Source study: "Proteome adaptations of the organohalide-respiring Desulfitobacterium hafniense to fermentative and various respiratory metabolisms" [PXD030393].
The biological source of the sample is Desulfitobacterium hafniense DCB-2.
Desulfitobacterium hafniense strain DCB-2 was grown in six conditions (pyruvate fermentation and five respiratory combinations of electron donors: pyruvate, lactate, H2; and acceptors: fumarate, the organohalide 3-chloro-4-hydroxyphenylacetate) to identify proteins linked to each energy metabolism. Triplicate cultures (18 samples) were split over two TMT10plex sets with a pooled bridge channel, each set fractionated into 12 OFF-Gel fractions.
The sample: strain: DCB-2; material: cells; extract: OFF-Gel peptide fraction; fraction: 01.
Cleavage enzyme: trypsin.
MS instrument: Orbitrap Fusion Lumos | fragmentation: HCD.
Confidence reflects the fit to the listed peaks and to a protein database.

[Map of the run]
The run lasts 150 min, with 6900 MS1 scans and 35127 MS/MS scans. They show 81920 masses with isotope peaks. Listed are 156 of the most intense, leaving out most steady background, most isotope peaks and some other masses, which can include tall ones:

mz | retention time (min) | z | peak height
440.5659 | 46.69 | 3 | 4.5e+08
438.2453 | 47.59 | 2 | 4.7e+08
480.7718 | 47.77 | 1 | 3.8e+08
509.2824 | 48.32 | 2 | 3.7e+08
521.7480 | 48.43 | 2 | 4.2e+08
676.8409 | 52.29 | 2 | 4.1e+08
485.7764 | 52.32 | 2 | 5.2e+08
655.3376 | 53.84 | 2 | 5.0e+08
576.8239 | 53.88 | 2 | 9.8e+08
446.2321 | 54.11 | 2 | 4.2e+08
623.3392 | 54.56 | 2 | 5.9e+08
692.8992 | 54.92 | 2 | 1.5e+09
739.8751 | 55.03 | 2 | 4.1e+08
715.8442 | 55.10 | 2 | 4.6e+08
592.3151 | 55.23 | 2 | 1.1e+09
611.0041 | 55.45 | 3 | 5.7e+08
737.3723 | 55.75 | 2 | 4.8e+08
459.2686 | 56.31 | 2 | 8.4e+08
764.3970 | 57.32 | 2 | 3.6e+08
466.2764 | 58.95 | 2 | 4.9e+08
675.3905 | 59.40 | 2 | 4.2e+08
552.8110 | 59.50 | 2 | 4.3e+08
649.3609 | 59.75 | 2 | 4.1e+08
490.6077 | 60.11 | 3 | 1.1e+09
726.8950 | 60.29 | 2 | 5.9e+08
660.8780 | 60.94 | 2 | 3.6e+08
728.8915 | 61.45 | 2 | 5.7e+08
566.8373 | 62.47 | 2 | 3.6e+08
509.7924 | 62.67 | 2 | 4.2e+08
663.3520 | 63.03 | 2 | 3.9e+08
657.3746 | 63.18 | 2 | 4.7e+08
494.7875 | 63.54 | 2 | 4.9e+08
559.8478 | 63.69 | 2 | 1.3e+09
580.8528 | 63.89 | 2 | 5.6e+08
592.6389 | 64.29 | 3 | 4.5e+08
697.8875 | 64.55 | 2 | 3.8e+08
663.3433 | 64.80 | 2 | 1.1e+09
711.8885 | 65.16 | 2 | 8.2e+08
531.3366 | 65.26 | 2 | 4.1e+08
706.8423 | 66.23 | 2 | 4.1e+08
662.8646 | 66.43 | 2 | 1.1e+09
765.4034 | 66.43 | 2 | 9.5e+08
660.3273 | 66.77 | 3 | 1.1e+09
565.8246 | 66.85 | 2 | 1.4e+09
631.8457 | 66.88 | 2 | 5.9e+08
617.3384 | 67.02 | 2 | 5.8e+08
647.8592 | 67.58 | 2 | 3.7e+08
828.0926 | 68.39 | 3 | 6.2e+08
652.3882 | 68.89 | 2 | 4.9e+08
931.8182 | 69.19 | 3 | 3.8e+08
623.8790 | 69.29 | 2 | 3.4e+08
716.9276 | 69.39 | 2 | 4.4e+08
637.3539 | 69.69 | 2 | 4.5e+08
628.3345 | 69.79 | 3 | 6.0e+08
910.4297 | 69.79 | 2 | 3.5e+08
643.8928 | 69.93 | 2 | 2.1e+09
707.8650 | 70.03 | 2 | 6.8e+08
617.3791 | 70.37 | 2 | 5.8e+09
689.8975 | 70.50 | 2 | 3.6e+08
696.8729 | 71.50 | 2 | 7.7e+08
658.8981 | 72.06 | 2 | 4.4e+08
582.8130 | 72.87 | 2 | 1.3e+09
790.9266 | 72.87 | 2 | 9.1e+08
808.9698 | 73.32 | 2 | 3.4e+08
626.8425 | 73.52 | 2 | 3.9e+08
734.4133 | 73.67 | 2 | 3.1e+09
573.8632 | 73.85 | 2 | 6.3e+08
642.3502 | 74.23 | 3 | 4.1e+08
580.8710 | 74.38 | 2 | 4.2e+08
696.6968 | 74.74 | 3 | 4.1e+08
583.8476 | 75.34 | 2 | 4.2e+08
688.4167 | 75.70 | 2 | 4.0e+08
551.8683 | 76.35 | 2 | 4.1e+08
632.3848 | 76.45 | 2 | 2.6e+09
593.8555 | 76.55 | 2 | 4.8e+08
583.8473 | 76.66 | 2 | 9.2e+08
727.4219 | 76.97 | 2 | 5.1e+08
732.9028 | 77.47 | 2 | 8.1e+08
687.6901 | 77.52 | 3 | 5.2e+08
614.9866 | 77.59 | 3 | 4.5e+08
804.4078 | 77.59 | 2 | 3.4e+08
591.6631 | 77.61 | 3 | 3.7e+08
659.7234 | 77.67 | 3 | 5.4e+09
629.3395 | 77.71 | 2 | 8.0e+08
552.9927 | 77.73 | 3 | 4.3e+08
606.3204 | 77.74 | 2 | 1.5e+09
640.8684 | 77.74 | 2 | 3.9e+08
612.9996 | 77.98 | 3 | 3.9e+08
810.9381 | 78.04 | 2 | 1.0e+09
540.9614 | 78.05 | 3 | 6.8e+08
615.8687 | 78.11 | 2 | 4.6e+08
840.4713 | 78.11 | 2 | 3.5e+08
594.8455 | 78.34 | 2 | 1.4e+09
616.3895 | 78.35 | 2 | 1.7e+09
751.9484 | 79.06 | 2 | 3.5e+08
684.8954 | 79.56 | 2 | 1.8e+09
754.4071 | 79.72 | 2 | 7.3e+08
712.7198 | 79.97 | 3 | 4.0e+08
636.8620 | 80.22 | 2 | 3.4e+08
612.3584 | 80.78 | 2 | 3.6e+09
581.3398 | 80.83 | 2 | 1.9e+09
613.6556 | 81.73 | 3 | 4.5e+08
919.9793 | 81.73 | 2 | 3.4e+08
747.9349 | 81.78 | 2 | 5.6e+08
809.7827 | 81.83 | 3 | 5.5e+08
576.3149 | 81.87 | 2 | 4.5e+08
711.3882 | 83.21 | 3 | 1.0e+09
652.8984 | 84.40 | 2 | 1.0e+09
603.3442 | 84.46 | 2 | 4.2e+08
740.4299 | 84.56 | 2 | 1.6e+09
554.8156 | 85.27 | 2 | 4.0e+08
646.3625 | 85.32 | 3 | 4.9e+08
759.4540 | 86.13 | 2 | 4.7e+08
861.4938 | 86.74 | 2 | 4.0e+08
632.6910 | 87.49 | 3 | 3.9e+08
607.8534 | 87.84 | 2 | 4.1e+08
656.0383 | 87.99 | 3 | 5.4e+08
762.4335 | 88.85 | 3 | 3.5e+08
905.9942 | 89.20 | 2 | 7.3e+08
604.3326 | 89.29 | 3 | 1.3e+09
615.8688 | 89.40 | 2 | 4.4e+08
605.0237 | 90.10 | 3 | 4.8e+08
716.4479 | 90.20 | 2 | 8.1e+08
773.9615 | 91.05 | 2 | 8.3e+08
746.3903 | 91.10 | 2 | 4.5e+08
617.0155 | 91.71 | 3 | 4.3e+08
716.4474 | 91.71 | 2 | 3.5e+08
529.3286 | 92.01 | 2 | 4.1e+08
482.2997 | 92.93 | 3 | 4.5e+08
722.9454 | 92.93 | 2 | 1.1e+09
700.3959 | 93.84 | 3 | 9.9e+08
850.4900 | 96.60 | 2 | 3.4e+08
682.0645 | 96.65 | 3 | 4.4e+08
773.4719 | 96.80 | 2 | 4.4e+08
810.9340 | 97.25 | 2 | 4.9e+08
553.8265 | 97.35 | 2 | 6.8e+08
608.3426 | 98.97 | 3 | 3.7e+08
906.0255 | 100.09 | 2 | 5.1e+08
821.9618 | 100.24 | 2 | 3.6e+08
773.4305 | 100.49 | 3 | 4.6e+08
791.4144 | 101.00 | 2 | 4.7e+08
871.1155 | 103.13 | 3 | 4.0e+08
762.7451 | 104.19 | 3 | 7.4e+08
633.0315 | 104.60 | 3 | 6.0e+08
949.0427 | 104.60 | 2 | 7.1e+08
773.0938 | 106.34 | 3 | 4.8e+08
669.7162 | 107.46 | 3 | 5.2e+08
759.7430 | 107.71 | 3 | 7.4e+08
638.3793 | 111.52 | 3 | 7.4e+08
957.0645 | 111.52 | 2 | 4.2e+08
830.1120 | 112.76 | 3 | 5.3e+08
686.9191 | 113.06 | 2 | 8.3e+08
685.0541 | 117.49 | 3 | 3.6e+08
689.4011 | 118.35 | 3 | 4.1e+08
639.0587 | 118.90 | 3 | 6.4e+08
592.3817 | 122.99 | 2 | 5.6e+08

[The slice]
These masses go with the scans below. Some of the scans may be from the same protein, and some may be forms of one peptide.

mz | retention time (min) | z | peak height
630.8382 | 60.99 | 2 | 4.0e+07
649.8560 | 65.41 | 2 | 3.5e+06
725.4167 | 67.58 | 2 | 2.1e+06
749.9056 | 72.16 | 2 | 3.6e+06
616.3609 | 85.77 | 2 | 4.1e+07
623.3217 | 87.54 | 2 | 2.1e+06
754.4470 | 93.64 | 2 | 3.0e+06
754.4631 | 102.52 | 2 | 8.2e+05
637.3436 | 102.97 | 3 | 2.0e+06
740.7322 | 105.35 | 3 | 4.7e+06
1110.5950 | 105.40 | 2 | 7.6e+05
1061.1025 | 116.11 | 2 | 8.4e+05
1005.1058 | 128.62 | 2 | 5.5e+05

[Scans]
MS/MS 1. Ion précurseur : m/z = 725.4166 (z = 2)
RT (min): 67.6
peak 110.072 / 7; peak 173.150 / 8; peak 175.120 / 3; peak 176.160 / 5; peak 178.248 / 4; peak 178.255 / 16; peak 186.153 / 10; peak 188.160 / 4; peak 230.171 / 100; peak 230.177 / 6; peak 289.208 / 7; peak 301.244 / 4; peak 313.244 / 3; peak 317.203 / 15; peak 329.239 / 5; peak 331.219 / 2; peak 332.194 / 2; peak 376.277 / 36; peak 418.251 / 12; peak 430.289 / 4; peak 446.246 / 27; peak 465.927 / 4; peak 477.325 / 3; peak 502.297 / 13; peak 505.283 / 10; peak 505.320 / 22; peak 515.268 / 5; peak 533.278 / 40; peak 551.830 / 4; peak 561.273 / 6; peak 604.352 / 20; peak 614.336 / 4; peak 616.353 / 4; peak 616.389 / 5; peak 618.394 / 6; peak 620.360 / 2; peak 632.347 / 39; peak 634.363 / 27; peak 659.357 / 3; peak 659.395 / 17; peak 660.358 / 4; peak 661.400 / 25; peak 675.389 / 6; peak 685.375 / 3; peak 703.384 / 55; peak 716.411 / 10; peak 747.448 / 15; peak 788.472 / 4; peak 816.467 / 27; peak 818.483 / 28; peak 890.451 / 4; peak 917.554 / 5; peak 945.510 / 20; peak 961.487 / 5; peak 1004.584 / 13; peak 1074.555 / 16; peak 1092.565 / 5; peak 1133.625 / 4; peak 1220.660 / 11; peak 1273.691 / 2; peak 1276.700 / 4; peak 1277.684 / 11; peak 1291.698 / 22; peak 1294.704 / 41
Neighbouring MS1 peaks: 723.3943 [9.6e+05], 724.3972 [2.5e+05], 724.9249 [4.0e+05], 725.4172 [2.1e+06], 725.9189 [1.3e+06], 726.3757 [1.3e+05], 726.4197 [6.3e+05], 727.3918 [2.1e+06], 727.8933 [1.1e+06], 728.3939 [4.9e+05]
Rank 1: [TMT6plex]-SESVAIEEK[TMT6plex], firm
Explained peaks: 376.277 [y1]; 505.320 [y2]; 634.363 [y3]; 747.448 [y4]; 818.483 [y5]; 917.554 [y6]; 1004.584 [y7]; 1133.625 [y8]; 317.203 [b1]; 446.246 [b2]; 533.278 [b3]; 632.347 [b4]; 703.384 [b5]; 816.467 [b6]; 945.510 [b7]; 1074.555 [b8]; 616.353 [y3-H2O]; 515.268 [b3-H2O]; 614.336 [b4-H2O]; 685.375 [b5-H2O]; 289.208 [a1]; 418.251 [a2]; 505.283 [a3]; 604.352 [a4]; 675.389 [a5]; 788.472 [a6]; 716.411 [parent-H2O^2]; 230.171 [whole tag]

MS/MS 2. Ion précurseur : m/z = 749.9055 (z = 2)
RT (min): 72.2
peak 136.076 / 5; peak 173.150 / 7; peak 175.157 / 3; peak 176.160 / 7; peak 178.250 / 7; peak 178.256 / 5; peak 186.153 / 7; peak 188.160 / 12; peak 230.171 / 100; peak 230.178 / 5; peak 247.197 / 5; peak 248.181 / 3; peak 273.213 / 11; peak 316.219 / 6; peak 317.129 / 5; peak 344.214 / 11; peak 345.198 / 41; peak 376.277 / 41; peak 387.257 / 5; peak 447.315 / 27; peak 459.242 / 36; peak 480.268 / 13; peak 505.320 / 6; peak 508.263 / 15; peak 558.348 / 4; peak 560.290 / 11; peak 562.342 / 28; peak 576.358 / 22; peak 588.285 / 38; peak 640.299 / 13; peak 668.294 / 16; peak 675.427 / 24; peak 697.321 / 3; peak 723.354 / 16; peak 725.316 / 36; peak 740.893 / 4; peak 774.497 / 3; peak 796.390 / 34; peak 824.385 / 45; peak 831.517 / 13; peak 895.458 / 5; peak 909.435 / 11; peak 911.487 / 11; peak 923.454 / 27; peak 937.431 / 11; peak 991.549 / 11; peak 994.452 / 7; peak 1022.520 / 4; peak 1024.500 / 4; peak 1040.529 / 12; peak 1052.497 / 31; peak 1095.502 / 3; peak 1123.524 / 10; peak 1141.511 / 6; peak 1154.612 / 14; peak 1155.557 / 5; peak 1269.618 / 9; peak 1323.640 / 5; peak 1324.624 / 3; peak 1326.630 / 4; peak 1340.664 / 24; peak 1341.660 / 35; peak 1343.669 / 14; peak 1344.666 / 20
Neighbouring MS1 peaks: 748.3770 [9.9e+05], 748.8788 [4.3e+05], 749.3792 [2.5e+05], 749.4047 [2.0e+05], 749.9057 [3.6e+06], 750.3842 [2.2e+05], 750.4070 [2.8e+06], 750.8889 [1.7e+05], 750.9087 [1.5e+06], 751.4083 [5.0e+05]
Rank 1: [TMT6plex]-DYC[Carbamidomethyl]GVVEAK[TMT6plex], firm
Explained peaks: 376.277 [y1]; 447.315 [y2]; 576.358 [y3]; 675.427 [y4]; 774.497 [y5]; 831.517 [y6]; 991.549 [y7]; 1154.612 [y8]; 345.198 [b1]; 508.263 [b2]; 668.294 [b3]; 725.316 [b4]; 824.385 [b5]; 923.454 [b6]; 1052.497 [b7]; 558.348 [y3-H2O]; 480.268 [a2]; 640.299 [a3]; 697.321 [a4]; 796.390 [a5]; 895.458 [a6]; 1024.500 [a7]; 317.129 [internal-C[Carbamidomethyl]GV]; 136.076 [Y immonium]; 230.171 [whole tag]
Apparently also in the isolation window: [TMT6plex]-NDEYWGEK[TMT6plex] [z=2] - 459.242 [b2]; 505.320 [y2]; 562.342 [y3]; 588.285 [b3]; 911.487 [y5]; 937.431 [b5]; 994.452 [b6]; 1040.529 [y6]; 1155.557 [y7]

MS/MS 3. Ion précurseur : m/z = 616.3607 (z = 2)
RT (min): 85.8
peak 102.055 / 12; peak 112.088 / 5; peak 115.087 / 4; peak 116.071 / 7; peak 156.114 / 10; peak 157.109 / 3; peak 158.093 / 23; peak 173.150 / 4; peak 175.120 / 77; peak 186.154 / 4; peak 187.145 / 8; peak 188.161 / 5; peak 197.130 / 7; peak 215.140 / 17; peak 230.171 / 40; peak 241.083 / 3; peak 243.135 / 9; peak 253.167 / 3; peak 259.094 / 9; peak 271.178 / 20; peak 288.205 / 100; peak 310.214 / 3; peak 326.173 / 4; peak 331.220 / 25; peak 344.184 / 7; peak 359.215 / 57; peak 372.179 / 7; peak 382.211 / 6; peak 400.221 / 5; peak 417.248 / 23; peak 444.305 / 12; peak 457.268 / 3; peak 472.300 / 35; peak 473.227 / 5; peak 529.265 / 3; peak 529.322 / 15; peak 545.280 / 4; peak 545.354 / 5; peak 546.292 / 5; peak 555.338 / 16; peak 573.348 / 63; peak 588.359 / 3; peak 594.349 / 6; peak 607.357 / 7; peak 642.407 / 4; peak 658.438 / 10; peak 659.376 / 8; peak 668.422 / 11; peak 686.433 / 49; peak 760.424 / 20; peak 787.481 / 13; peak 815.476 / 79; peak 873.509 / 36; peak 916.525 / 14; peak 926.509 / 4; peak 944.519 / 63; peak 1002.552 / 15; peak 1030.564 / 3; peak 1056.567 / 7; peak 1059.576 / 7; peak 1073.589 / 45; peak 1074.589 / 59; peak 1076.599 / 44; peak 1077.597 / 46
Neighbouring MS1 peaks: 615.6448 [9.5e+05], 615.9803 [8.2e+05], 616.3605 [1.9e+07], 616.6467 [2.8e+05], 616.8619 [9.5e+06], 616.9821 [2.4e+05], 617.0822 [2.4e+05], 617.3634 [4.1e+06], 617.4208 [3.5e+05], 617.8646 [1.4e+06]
Rank 1: [TMT6plex]-EITLEELR, firm
Explained peaks: 175.120 [y1]; 288.205 [y2]; 417.248 [y3]; 546.292 [y4]; 659.376 [y5]; 760.424 [y6]; 873.509 [y7]; 359.215 [b1]; 472.300 [b2]; 573.348 [b3]; 686.433 [b4]; 815.476 [b5]; 944.519 [b6]; 157.109 [y1-H2O]; 158.093 [y1-NH3]; 271.178 [y2-NH3]; 400.221 [y3-NH3]; 529.265 [y4-NH3]; 555.338 [b3-H2O]; 668.422 [b4-H2O]; 926.509 [b6-H2O]; 331.220 [a1]; 444.305 [a2]; 545.354 [a3]; 658.438 [a4]; 787.481 [a5]; 916.525 [a6]; 607.357 [parent-H2O^2]; 187.145 [internal-IT-CO]; 197.130 [internal-IT-H2O]; 215.140 [internal-IT]; 241.083 [internal-EE-H2O]; 243.135 [internal-LE]; 259.094 [internal-EE]; 326.173 [internal-TLE-H2O]; 344.184 [internal-TLE]; 372.179 [internal-LEE]; 457.268 [internal-ITLE]; 473.227 [internal-TLEE]; 102.055 [E immonium]; 112.088 [R-NH3 immonium]; 230.171 [whole tag]

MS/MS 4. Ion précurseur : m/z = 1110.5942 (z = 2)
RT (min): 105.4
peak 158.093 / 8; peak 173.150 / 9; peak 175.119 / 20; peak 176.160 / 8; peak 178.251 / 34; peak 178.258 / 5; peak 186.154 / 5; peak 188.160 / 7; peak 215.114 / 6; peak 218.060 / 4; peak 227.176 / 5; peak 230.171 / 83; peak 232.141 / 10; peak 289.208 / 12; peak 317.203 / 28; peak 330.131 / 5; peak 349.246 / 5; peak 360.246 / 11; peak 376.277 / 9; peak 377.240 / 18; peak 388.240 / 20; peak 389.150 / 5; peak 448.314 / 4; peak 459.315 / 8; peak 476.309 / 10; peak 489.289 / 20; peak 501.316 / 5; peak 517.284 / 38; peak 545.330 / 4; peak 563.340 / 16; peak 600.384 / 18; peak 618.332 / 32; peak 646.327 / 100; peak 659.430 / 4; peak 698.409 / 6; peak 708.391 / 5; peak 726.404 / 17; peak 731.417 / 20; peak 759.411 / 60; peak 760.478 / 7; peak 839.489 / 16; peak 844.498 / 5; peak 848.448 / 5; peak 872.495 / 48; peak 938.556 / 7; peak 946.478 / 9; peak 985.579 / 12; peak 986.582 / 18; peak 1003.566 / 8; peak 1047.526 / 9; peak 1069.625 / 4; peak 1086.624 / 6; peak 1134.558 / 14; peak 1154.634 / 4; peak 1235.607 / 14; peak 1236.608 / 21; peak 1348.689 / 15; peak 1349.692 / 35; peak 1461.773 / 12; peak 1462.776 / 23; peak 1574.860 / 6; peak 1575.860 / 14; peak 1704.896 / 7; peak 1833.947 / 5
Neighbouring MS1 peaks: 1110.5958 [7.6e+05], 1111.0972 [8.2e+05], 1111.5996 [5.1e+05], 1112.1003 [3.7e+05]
Rank 1: [TMT6plex]-SAEEIILTSTGC[Carbamidomethyl]EVLGVGR, firm
Explained peaks: 175.119 [y1]; 232.141 [y2]; 501.316 [y5]; 600.384 [y6]; 946.478 [y9]; 1047.526 [y10]; 1134.558 [y11]; 1235.607 [y12]; 1348.689 [y13]; 1461.773 [y14]; 1574.860 [y15]; 317.203 [b1]; 388.240 [b2]; 517.284 [b3]; 646.327 [b4]; 759.411 [b5]; 872.495 [b6]; 985.579 [b7]; 1086.624 [b8]; 158.093 [y1-NH3]; 215.114 [y2-NH3]; 289.208 [a1]; 360.246 [a2]; 489.289 [a3]; 618.332 [a4]; 731.417 [a5]; 844.498 [a6]; 218.060 [internal-GC[Carbamidomethyl]]; 227.176 [internal-II]; 330.131 [internal-AEE]; 389.150 [internal-C[Carbamidomethyl]EV]; 230.171 [whole tag]

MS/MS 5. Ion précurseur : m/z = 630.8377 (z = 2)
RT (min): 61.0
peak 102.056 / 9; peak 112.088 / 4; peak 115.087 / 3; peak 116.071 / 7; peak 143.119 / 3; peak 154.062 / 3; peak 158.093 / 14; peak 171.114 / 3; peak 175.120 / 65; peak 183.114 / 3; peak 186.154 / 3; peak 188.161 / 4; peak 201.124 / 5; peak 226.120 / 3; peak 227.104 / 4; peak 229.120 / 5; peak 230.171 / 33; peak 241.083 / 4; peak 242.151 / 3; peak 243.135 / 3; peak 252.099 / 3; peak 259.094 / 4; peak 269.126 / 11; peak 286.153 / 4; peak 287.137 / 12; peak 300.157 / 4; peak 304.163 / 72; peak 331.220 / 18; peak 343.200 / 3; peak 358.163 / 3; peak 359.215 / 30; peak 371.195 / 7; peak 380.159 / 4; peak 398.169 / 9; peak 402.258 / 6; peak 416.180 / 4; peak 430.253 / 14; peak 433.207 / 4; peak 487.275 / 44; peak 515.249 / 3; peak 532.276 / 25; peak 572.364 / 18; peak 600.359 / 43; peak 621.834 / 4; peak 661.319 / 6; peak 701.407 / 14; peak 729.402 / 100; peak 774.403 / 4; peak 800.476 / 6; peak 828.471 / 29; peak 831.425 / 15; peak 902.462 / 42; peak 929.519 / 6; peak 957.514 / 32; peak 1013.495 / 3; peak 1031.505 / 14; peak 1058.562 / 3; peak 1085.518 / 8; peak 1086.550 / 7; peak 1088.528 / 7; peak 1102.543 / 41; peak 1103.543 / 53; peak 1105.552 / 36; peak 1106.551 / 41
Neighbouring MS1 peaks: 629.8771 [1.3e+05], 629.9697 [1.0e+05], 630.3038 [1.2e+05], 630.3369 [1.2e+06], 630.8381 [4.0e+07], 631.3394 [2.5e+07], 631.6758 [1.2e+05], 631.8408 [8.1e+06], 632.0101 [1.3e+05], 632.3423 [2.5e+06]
Rank 1: [TMT6plex]-EAGIEVEER, firm
Explained peaks: 175.120 [y1]; 304.163 [y2]; 433.207 [y3]; 532.276 [y4]; 661.319 [y5]; 774.403 [y6]; 831.425 [y7]; 902.462 [y8]; 359.215 [b1]; 430.253 [b2]; 487.275 [b3]; 600.359 [b4]; 729.402 [b5]; 828.471 [b6]; 957.514 [b7]; 1086.550 [b8]; 158.093 [y1-NH3]; 286.153 [y2-H2O]; 287.137 [y2-NH3]; 416.180 [y3-NH3]; 515.249 [y4-NH3]; 331.220 [a1]; 402.258 [a2]; 572.364 [a4]; 701.407 [a5]; 800.476 [a6]; 929.519 [a7]; 1058.562 [a8]; 621.834 [parent-H2O^2]; 143.119 [internal-GI-CO]; 171.114 [internal-GI]; 201.124 [internal-EV-CO]; 229.120 [internal-EV]; 241.083 [internal-EE-H2O]; 242.151 [internal-AGI]; 243.135 [internal-IE]; 259.094 [internal-EE]; 300.157 [internal-GIE]; 358.163 [internal-EVE]; 371.195 [internal-AGIE]; 102.056 [E immonium]; 112.088 [R-NH3 immonium]; 230.171 [whole tag]

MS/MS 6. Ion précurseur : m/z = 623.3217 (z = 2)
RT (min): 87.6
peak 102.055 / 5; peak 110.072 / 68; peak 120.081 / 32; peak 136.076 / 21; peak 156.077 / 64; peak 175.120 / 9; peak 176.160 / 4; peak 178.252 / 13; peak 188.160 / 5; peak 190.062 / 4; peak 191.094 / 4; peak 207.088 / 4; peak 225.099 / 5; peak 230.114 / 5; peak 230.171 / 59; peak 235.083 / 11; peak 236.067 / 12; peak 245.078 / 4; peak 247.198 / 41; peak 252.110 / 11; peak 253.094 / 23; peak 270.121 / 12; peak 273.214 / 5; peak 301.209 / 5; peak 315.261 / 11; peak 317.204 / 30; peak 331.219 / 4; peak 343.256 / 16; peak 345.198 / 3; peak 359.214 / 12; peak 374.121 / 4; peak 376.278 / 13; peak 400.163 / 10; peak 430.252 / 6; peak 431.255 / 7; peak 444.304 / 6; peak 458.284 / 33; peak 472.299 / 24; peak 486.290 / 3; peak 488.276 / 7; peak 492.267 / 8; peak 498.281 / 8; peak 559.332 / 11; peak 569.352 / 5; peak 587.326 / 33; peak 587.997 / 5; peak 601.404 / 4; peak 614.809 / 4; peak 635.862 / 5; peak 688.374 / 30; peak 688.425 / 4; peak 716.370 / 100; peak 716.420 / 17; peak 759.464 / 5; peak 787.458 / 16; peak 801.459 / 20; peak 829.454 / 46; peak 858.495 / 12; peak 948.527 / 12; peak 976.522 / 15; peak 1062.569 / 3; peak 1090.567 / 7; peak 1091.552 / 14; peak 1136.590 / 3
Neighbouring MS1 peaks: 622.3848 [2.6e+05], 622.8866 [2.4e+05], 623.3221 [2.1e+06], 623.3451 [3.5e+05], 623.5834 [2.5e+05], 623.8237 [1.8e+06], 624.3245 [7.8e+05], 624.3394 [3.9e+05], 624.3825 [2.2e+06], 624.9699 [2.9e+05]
Rank 1: [TMT6plex]-IDEELFNH, firm
Explained peaks: 156.077 [y1]; 270.121 [y2]; 343.256 [b1]; 458.284 [b2]; 587.326 [b3]; 716.370 [b4]; 829.454 [b5]; 976.522 [b6]; 1090.567 [b7]; 252.110 [y2-H2O]; 253.094 [y2-NH3]; 400.163 [y3-NH3]; 315.261 [a1]; 559.332 [a3]; 688.374 [a4]; 801.459 [a5]; 948.527 [a6]; 1062.569 [a7]; 614.809 [parent-NH3^2]; 245.078 [internal-DE]; 374.121 [internal-DEE]; 102.055 [E immonium]; 110.072 [H immonium]; 120.081 [F immonium]; 230.171 [whole tag]

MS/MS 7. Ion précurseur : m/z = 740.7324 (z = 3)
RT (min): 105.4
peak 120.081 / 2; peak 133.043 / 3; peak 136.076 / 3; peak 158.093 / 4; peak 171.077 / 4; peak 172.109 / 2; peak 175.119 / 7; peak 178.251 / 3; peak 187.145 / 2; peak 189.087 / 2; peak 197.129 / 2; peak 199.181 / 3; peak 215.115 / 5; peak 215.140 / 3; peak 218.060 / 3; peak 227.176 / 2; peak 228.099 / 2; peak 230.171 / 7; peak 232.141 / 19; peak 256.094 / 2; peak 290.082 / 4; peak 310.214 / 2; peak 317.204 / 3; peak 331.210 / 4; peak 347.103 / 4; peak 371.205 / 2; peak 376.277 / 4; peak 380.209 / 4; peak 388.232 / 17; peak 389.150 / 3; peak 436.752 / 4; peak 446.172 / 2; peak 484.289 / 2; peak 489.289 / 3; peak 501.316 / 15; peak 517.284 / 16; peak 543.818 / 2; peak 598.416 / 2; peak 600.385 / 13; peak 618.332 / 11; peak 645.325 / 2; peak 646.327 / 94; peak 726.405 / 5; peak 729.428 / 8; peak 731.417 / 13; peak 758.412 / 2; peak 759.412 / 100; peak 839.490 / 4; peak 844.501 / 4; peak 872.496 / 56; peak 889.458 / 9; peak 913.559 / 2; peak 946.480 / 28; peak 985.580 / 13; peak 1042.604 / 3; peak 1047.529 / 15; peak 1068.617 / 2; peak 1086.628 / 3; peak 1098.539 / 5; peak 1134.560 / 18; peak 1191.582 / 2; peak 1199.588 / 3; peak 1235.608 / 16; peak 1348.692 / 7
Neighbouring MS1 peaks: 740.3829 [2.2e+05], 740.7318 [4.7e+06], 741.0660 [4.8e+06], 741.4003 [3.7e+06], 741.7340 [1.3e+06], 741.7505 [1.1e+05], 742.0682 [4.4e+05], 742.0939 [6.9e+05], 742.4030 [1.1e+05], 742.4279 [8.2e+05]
The same neutral mass as scan 4, at another charge and at about the same time. Recurring here: scan 4's y2, y5, y6, y9, y10, y11, y12 and y13.
Rank 1: [TMT6plex]-SAEEIILTSTGC[Carbamidomethyl]EVLGVGR, firm
Explained peaks: 175.119 [y1]; 232.141 [y2]; 331.210 [y3]; 501.316 [y5]; 600.385 [y6]; 729.428 [y7]; 889.458 [y8]; 946.480 [y9]; 1047.529 [y10]; 1134.560 [y11]; 1235.608 [y12]; 1348.692 [y13]; 317.204 [b1]; 517.284 [b3]; 646.327 [b4]; 759.412 [b5]; 872.496 [b6]; 985.580 [b7]; 1086.628 [b8]; 158.093 [y1-NH3]; 215.115 [y2-NH3]; 371.205 [y4-NH3]; 484.289 [y5-NH3]; 1068.617 [b8-H2O]; 489.289 [a3]; 618.332 [a4]; 731.417 [a5]; 844.501 [a6]; 171.077 [internal-TS-H2O]; 187.145 [internal-LT-CO]; 189.087 [internal-TS]; 197.129 [internal-LT-H2O]; 199.181 [internal-II-CO]; 215.140 [internal-LT]; 218.060 [internal-GC[Carbamidomethyl]]; 227.176 [internal-II]; 290.082 [internal-C[Carbamidomethyl]E]; 347.103 [internal-GC[Carbamidomethyl]E]; 389.150 [internal-C[Carbamidomethyl]EV]; 446.172 [internal-GC[Carbamidomethyl]EV]; 133.043 [C(cam) immonium]; 230.171 [whole tag]

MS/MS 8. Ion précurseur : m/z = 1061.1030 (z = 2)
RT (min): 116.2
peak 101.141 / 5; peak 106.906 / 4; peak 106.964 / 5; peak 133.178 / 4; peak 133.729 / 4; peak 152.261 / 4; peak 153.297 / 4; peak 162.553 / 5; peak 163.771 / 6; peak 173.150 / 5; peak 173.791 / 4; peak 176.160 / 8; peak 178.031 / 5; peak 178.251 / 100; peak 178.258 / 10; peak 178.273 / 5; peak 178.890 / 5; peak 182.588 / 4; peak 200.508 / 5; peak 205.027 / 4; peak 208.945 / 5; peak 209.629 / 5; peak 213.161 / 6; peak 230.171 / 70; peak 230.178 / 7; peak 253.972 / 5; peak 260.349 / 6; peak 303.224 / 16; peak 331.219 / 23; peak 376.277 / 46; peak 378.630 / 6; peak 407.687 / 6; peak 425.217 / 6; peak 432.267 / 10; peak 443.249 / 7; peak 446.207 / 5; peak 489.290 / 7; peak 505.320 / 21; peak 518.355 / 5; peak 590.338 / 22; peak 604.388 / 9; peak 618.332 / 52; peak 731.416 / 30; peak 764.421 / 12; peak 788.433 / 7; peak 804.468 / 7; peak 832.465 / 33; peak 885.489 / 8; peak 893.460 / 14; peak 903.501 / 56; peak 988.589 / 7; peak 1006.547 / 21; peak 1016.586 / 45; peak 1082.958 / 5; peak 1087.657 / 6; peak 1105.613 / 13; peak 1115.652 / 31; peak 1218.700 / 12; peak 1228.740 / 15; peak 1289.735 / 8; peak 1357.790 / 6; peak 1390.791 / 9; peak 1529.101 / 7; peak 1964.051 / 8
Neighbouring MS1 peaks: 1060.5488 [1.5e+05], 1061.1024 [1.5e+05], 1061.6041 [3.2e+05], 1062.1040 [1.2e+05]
Rank 1: [TMT6plex]-TTGELTALVLEC[Carbamidomethyl]VEK[TMT6plex], firm
Explained peaks: 376.277 [y1]; 505.320 [y2]; 604.388 [y3]; 764.421 [y4]; 893.460 [y5]; 1006.547 [y6]; 1105.613 [y7]; 1218.700 [y8]; 1289.735 [y9]; 1390.791 [y10]; 331.219 [b1]; 432.267 [b2]; 489.290 [b3]; 618.332 [b4]; 731.416 [b5]; 832.465 [b6]; 903.501 [b7]; 1016.586 [b8]; 1115.652 [b9]; 1228.740 [b10]; 1357.790 [b11]; 885.489 [b7-H2O]; 303.224 [a1]; 590.338 [a4]; 804.468 [a6]; 988.589 [a8]; 1087.657 [a9]; 213.161 [internal-LV]; 230.171 [whole tag]

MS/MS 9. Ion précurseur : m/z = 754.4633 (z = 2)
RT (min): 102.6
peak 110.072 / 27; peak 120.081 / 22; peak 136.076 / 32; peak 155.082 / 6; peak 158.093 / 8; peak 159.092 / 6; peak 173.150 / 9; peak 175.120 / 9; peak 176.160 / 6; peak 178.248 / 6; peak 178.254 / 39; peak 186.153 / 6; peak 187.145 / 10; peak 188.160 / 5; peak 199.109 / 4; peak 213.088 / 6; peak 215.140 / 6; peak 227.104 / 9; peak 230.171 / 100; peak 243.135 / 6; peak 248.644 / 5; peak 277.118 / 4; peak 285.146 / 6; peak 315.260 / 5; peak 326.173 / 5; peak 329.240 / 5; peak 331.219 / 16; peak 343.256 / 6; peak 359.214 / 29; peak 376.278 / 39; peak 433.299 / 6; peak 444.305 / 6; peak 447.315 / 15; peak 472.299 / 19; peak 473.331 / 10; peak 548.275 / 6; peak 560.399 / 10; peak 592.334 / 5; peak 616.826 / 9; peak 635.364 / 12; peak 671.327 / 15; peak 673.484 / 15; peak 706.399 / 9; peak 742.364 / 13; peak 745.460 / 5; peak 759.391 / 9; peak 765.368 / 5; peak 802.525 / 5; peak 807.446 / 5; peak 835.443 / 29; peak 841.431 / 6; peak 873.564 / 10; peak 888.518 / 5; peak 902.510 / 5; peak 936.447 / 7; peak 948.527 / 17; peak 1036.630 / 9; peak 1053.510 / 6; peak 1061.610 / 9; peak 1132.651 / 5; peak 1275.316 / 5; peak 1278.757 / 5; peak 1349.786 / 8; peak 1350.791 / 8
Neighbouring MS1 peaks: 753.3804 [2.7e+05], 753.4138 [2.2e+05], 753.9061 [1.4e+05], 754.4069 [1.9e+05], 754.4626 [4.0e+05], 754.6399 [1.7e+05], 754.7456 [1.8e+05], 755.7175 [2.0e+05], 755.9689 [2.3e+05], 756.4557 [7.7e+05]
Rank 1: [TMT6plex]-EIYAELLAK[TMT6plex], firm
Explained peaks: 376.278 [y1]; 447.315 [y2]; 560.399 [y3]; 673.484 [y4]; 802.525 [y5]; 873.564 [y6]; 1036.630 [y7]; 359.214 [b1]; 472.299 [b2]; 635.364 [b3]; 706.399 [b4]; 835.443 [b5]; 948.527 [b6]; 1061.610 [b7]; 1132.651 [b8]; 331.219 [a1]; 444.305 [a2]; 807.446 [a5]; 745.460 [parent-H2O^2]; 136.076 [Y immonium]; 230.171 [whole tag]

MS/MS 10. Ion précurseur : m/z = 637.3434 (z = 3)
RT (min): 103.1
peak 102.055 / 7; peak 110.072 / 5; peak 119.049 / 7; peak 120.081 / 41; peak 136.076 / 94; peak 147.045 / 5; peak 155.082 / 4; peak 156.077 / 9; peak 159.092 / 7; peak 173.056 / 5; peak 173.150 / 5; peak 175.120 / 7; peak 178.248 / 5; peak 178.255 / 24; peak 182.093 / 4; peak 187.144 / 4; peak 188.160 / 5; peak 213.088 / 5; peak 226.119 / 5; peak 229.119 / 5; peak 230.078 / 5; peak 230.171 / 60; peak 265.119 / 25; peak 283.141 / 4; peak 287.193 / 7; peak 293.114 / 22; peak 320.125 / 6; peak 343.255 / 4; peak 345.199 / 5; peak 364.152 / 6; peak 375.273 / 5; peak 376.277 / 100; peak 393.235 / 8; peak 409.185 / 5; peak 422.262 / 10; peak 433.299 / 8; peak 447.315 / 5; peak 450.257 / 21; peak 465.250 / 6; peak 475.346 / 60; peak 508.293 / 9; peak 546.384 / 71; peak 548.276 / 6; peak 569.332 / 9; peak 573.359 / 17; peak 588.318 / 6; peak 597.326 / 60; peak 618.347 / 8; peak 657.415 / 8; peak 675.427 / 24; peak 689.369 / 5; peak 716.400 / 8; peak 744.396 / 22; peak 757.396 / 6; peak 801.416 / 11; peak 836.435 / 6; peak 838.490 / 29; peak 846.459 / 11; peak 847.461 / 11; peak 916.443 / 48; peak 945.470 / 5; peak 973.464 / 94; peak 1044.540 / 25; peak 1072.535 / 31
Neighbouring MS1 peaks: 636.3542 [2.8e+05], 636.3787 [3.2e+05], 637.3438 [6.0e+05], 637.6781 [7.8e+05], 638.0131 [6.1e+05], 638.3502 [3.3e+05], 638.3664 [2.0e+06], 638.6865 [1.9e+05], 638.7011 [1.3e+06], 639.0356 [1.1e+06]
Rank 1: [TMT6plex]-GYFFGDGVYEAVK[TMT6plex], firm
Explained peaks: 376.277 [y1]; 475.346 [y2]; 546.384 [y3]; 675.427 [y4]; 838.490 [y5]; 287.193 [b1]; 450.257 [b2]; 597.326 [b3]; 744.396 [b4]; 801.416 [b5]; 916.443 [b6]; 973.464 [b7]; 1072.535 [b8]; 657.415 [y4-H2O]; 422.262 [a2]; 569.332 [a3]; 716.400 [a4]; 945.470 [a7]; 1044.540 [a8]; 173.056 [internal-GD]; 230.078 [internal-GDG]; 265.119 [internal-YE-CO]; 293.114 [internal-YE]; 320.125 [internal-FGD]; 364.152 [internal-YEA]; 102.055 [E immonium]; 120.081 [F immonium]; 136.076 [Y immonium]; 230.171 [whole tag]

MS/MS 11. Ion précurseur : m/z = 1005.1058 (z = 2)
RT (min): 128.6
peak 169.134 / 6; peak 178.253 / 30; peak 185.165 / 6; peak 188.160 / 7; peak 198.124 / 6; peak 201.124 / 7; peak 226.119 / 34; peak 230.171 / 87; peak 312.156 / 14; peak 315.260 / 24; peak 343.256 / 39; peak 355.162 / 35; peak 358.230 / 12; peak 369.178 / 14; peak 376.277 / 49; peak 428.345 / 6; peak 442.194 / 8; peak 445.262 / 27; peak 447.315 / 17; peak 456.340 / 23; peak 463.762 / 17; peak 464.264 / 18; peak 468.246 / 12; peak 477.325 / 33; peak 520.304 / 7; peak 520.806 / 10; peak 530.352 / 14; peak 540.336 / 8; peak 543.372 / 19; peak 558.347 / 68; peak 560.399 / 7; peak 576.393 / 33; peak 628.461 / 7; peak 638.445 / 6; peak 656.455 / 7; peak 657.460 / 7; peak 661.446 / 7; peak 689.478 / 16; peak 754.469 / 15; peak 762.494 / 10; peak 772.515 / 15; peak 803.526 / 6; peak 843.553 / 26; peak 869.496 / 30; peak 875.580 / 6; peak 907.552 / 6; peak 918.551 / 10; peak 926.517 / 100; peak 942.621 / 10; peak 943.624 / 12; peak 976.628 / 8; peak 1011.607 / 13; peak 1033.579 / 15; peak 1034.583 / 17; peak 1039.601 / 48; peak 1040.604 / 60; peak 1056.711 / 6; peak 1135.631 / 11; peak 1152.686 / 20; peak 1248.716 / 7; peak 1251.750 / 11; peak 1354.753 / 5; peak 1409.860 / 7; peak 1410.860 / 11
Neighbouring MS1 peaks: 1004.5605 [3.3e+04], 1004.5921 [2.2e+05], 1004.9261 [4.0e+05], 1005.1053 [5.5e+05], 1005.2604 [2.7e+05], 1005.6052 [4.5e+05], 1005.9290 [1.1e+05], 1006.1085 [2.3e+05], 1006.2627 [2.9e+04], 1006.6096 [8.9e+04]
Rank 1: [TMT6plex]-LISLFDDTITTLAK[TMT6plex], firm
Explained peaks: 376.277 [y1]; 447.315 [y2]; 560.399 [y3]; 661.446 [y4]; 762.494 [y5]; 875.580 [y6]; 976.628 [y7]; 343.256 [b1]; 456.340 [b2]; 543.372 [b3]; 656.455 [b4]; 803.526 [b5]; 918.551 [b6]; 1033.579 [b7]; 638.445 [b4-H2O]; 315.260 [a1]; 428.345 [a2]; 628.461 [a4]; 230.171 [whole tag]; 1034.583 [b7+i]

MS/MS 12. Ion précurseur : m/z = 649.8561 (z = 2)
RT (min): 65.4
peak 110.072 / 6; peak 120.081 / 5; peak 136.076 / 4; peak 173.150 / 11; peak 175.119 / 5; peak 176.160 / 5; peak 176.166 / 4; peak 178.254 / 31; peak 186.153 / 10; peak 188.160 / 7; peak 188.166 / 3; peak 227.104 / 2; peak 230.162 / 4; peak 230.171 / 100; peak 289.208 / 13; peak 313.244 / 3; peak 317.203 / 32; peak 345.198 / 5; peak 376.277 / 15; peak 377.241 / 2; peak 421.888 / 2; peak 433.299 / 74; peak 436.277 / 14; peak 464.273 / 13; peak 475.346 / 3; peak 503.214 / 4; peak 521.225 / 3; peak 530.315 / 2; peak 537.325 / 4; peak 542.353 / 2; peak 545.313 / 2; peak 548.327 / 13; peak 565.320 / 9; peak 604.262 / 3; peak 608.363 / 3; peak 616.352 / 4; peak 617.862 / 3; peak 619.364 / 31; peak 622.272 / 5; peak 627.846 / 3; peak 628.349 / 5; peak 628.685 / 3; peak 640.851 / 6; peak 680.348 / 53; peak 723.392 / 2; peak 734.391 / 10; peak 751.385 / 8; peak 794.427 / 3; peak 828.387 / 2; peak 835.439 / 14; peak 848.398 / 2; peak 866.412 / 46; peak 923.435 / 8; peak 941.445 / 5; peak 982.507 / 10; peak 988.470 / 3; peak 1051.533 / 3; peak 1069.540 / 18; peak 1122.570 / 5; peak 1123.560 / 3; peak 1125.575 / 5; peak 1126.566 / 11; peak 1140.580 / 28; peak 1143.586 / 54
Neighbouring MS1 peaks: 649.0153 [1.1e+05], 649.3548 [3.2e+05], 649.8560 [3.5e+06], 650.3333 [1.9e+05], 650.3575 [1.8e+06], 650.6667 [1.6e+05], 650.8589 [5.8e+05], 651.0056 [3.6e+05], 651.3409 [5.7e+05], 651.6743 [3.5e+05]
Rank 1: [TMT6plex]-SFTDADGK[TMT6plex], firm
Explained peaks: 376.277 [y1]; 433.299 [y2]; 548.327 [y3]; 619.364 [y4]; 734.391 [y5]; 835.439 [y6]; 982.507 [y7]; 317.203 [b1]; 464.273 [b2]; 565.320 [b3]; 680.348 [b4]; 751.385 [b5]; 866.412 [b6]; 923.435 [b7]; 530.315 [y3-H2O]; 848.398 [b6-H2O]; 289.208 [a1]; 436.277 [a2]; 537.325 [a3]; 723.392 [a5]; 640.851 [parent-H2O^2]; 120.081 [F immonium]; 230.171 [whole tag]

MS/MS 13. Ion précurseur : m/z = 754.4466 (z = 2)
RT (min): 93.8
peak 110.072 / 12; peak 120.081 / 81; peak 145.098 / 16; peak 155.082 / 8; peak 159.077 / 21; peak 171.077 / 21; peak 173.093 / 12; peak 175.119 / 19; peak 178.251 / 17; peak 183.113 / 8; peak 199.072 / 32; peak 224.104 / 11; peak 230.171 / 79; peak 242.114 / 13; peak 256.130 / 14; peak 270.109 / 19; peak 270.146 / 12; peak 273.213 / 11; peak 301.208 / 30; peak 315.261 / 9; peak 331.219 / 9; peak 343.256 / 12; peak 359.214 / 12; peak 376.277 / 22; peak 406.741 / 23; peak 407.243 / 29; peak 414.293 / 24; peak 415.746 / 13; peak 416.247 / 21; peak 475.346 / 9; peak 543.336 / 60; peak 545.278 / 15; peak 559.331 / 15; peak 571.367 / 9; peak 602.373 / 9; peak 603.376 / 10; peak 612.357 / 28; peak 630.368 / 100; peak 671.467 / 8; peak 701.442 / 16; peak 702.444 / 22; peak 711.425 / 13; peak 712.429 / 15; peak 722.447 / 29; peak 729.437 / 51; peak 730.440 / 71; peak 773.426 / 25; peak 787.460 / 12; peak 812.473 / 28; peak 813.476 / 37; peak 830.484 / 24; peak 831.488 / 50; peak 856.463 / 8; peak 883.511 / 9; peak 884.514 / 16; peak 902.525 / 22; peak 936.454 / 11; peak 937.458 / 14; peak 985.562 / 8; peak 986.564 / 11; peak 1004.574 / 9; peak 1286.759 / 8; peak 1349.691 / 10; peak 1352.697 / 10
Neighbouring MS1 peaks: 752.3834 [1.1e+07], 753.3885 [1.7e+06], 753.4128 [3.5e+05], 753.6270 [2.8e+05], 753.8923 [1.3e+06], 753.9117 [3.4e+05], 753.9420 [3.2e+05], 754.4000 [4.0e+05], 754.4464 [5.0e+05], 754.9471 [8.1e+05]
Rank 1: [TMT6plex]-ESLVDM[Oxidation]IVK[TMT6plex], tentative
Explained peaks: 376.277 [y1]; 475.346 [y2]; 359.214 [b1]; 559.331 [b3]; 773.426 [b5]; 671.467 [y4-CH4SO]; 856.463 [b6-CH4SO]; 331.219 [a1]; 722.447 [parent-CH4SO^2]; 230.171 [whole tag]

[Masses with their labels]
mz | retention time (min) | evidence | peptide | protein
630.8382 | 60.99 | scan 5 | [TMT6plex]-EAGIEVEER | D-amino-acid transaminase (B8FVN2)
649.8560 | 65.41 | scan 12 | [TMT6plex]-SFTDADGK[TMT6plex] | Methyl-accepting chemotaxis sensory transducer (B8G0E6)
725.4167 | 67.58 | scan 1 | [TMT6plex]-SESVAIEEK[TMT6plex] | Methyl-accepting chemotaxis sensory transducer (B8G0E6)
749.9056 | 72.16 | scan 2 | [TMT6plex]-DYC[Carbamidomethyl]GVVEAK[TMT6plex] | B3/4 domain protein (B8FSM8)
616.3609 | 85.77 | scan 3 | [TMT6plex]-EITLEELR | D-amino-acid transaminase (B8FVN2)
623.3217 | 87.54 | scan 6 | [TMT6plex]-IDEELFNH | Transcriptional regulator, TetR family (B8FW70)
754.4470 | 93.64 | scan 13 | [TMT6plex]-ESLVDM[Oxidation]IVK[TMT6plex] (uncertain) | Transcriptional regulator, TetR family (B8FW70), if the peptide is right
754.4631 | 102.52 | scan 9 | [TMT6plex]-EIYAELLAK[TMT6plex] | Transcriptional regulator, TetR family (B8FW70)
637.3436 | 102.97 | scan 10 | [TMT6plex]-GYFFGDGVYEAVK[TMT6plex] | D-amino-acid transaminase (B8FVN2)
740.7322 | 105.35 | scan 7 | [TMT6plex]-SAEEIILTSTGC[Carbamidomethyl]EVLGVGR | D-amino-acid transaminase (B8FVN2)
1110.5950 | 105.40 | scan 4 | [TMT6plex]-SAEEIILTSTGC[Carbamidomethyl]EVLGVGR | D-amino-acid transaminase (B8FVN2)
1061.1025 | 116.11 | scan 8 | [TMT6plex]-TTGELTALVLEC[Carbamidomethyl]VEK[TMT6plex] | D-amino-acid transaminase (B8FVN2)
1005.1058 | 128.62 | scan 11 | [TMT6plex]-LISLFDDTITTLAK[TMT6plex] | B3/4 domain protein (B8FSM8)

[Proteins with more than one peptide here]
- Scans 1 and 12: 2 peptides of Methyl-accepting chemotaxis sensory transducer (Dhaf_4888, B8G0E6). These scans cover residues 186-193 and 386-394 of its 688 residues.
- Scans 2 and 11: 2 peptides of B3/4 domain protein (Dhaf_2205, B8FSM8). These scans cover residues 34-47 and 206-214 of its 221 residues.
- Scans 3, 4, 5, 7, 8 and 10: 5 peptides of D-amino-acid transaminase (Dhaf_4429, B8FVN2). These scans cover residues 28-40, 70-84 and 225-260 of its 295 residues.
- Scans 6 and 9: 2 peptides of Transcriptional regulator, TetR family (Dhaf_2656, B8FW70). These scans cover residues 70-78 and 205-212 of its 212 residues. Scan 13 may belong here too.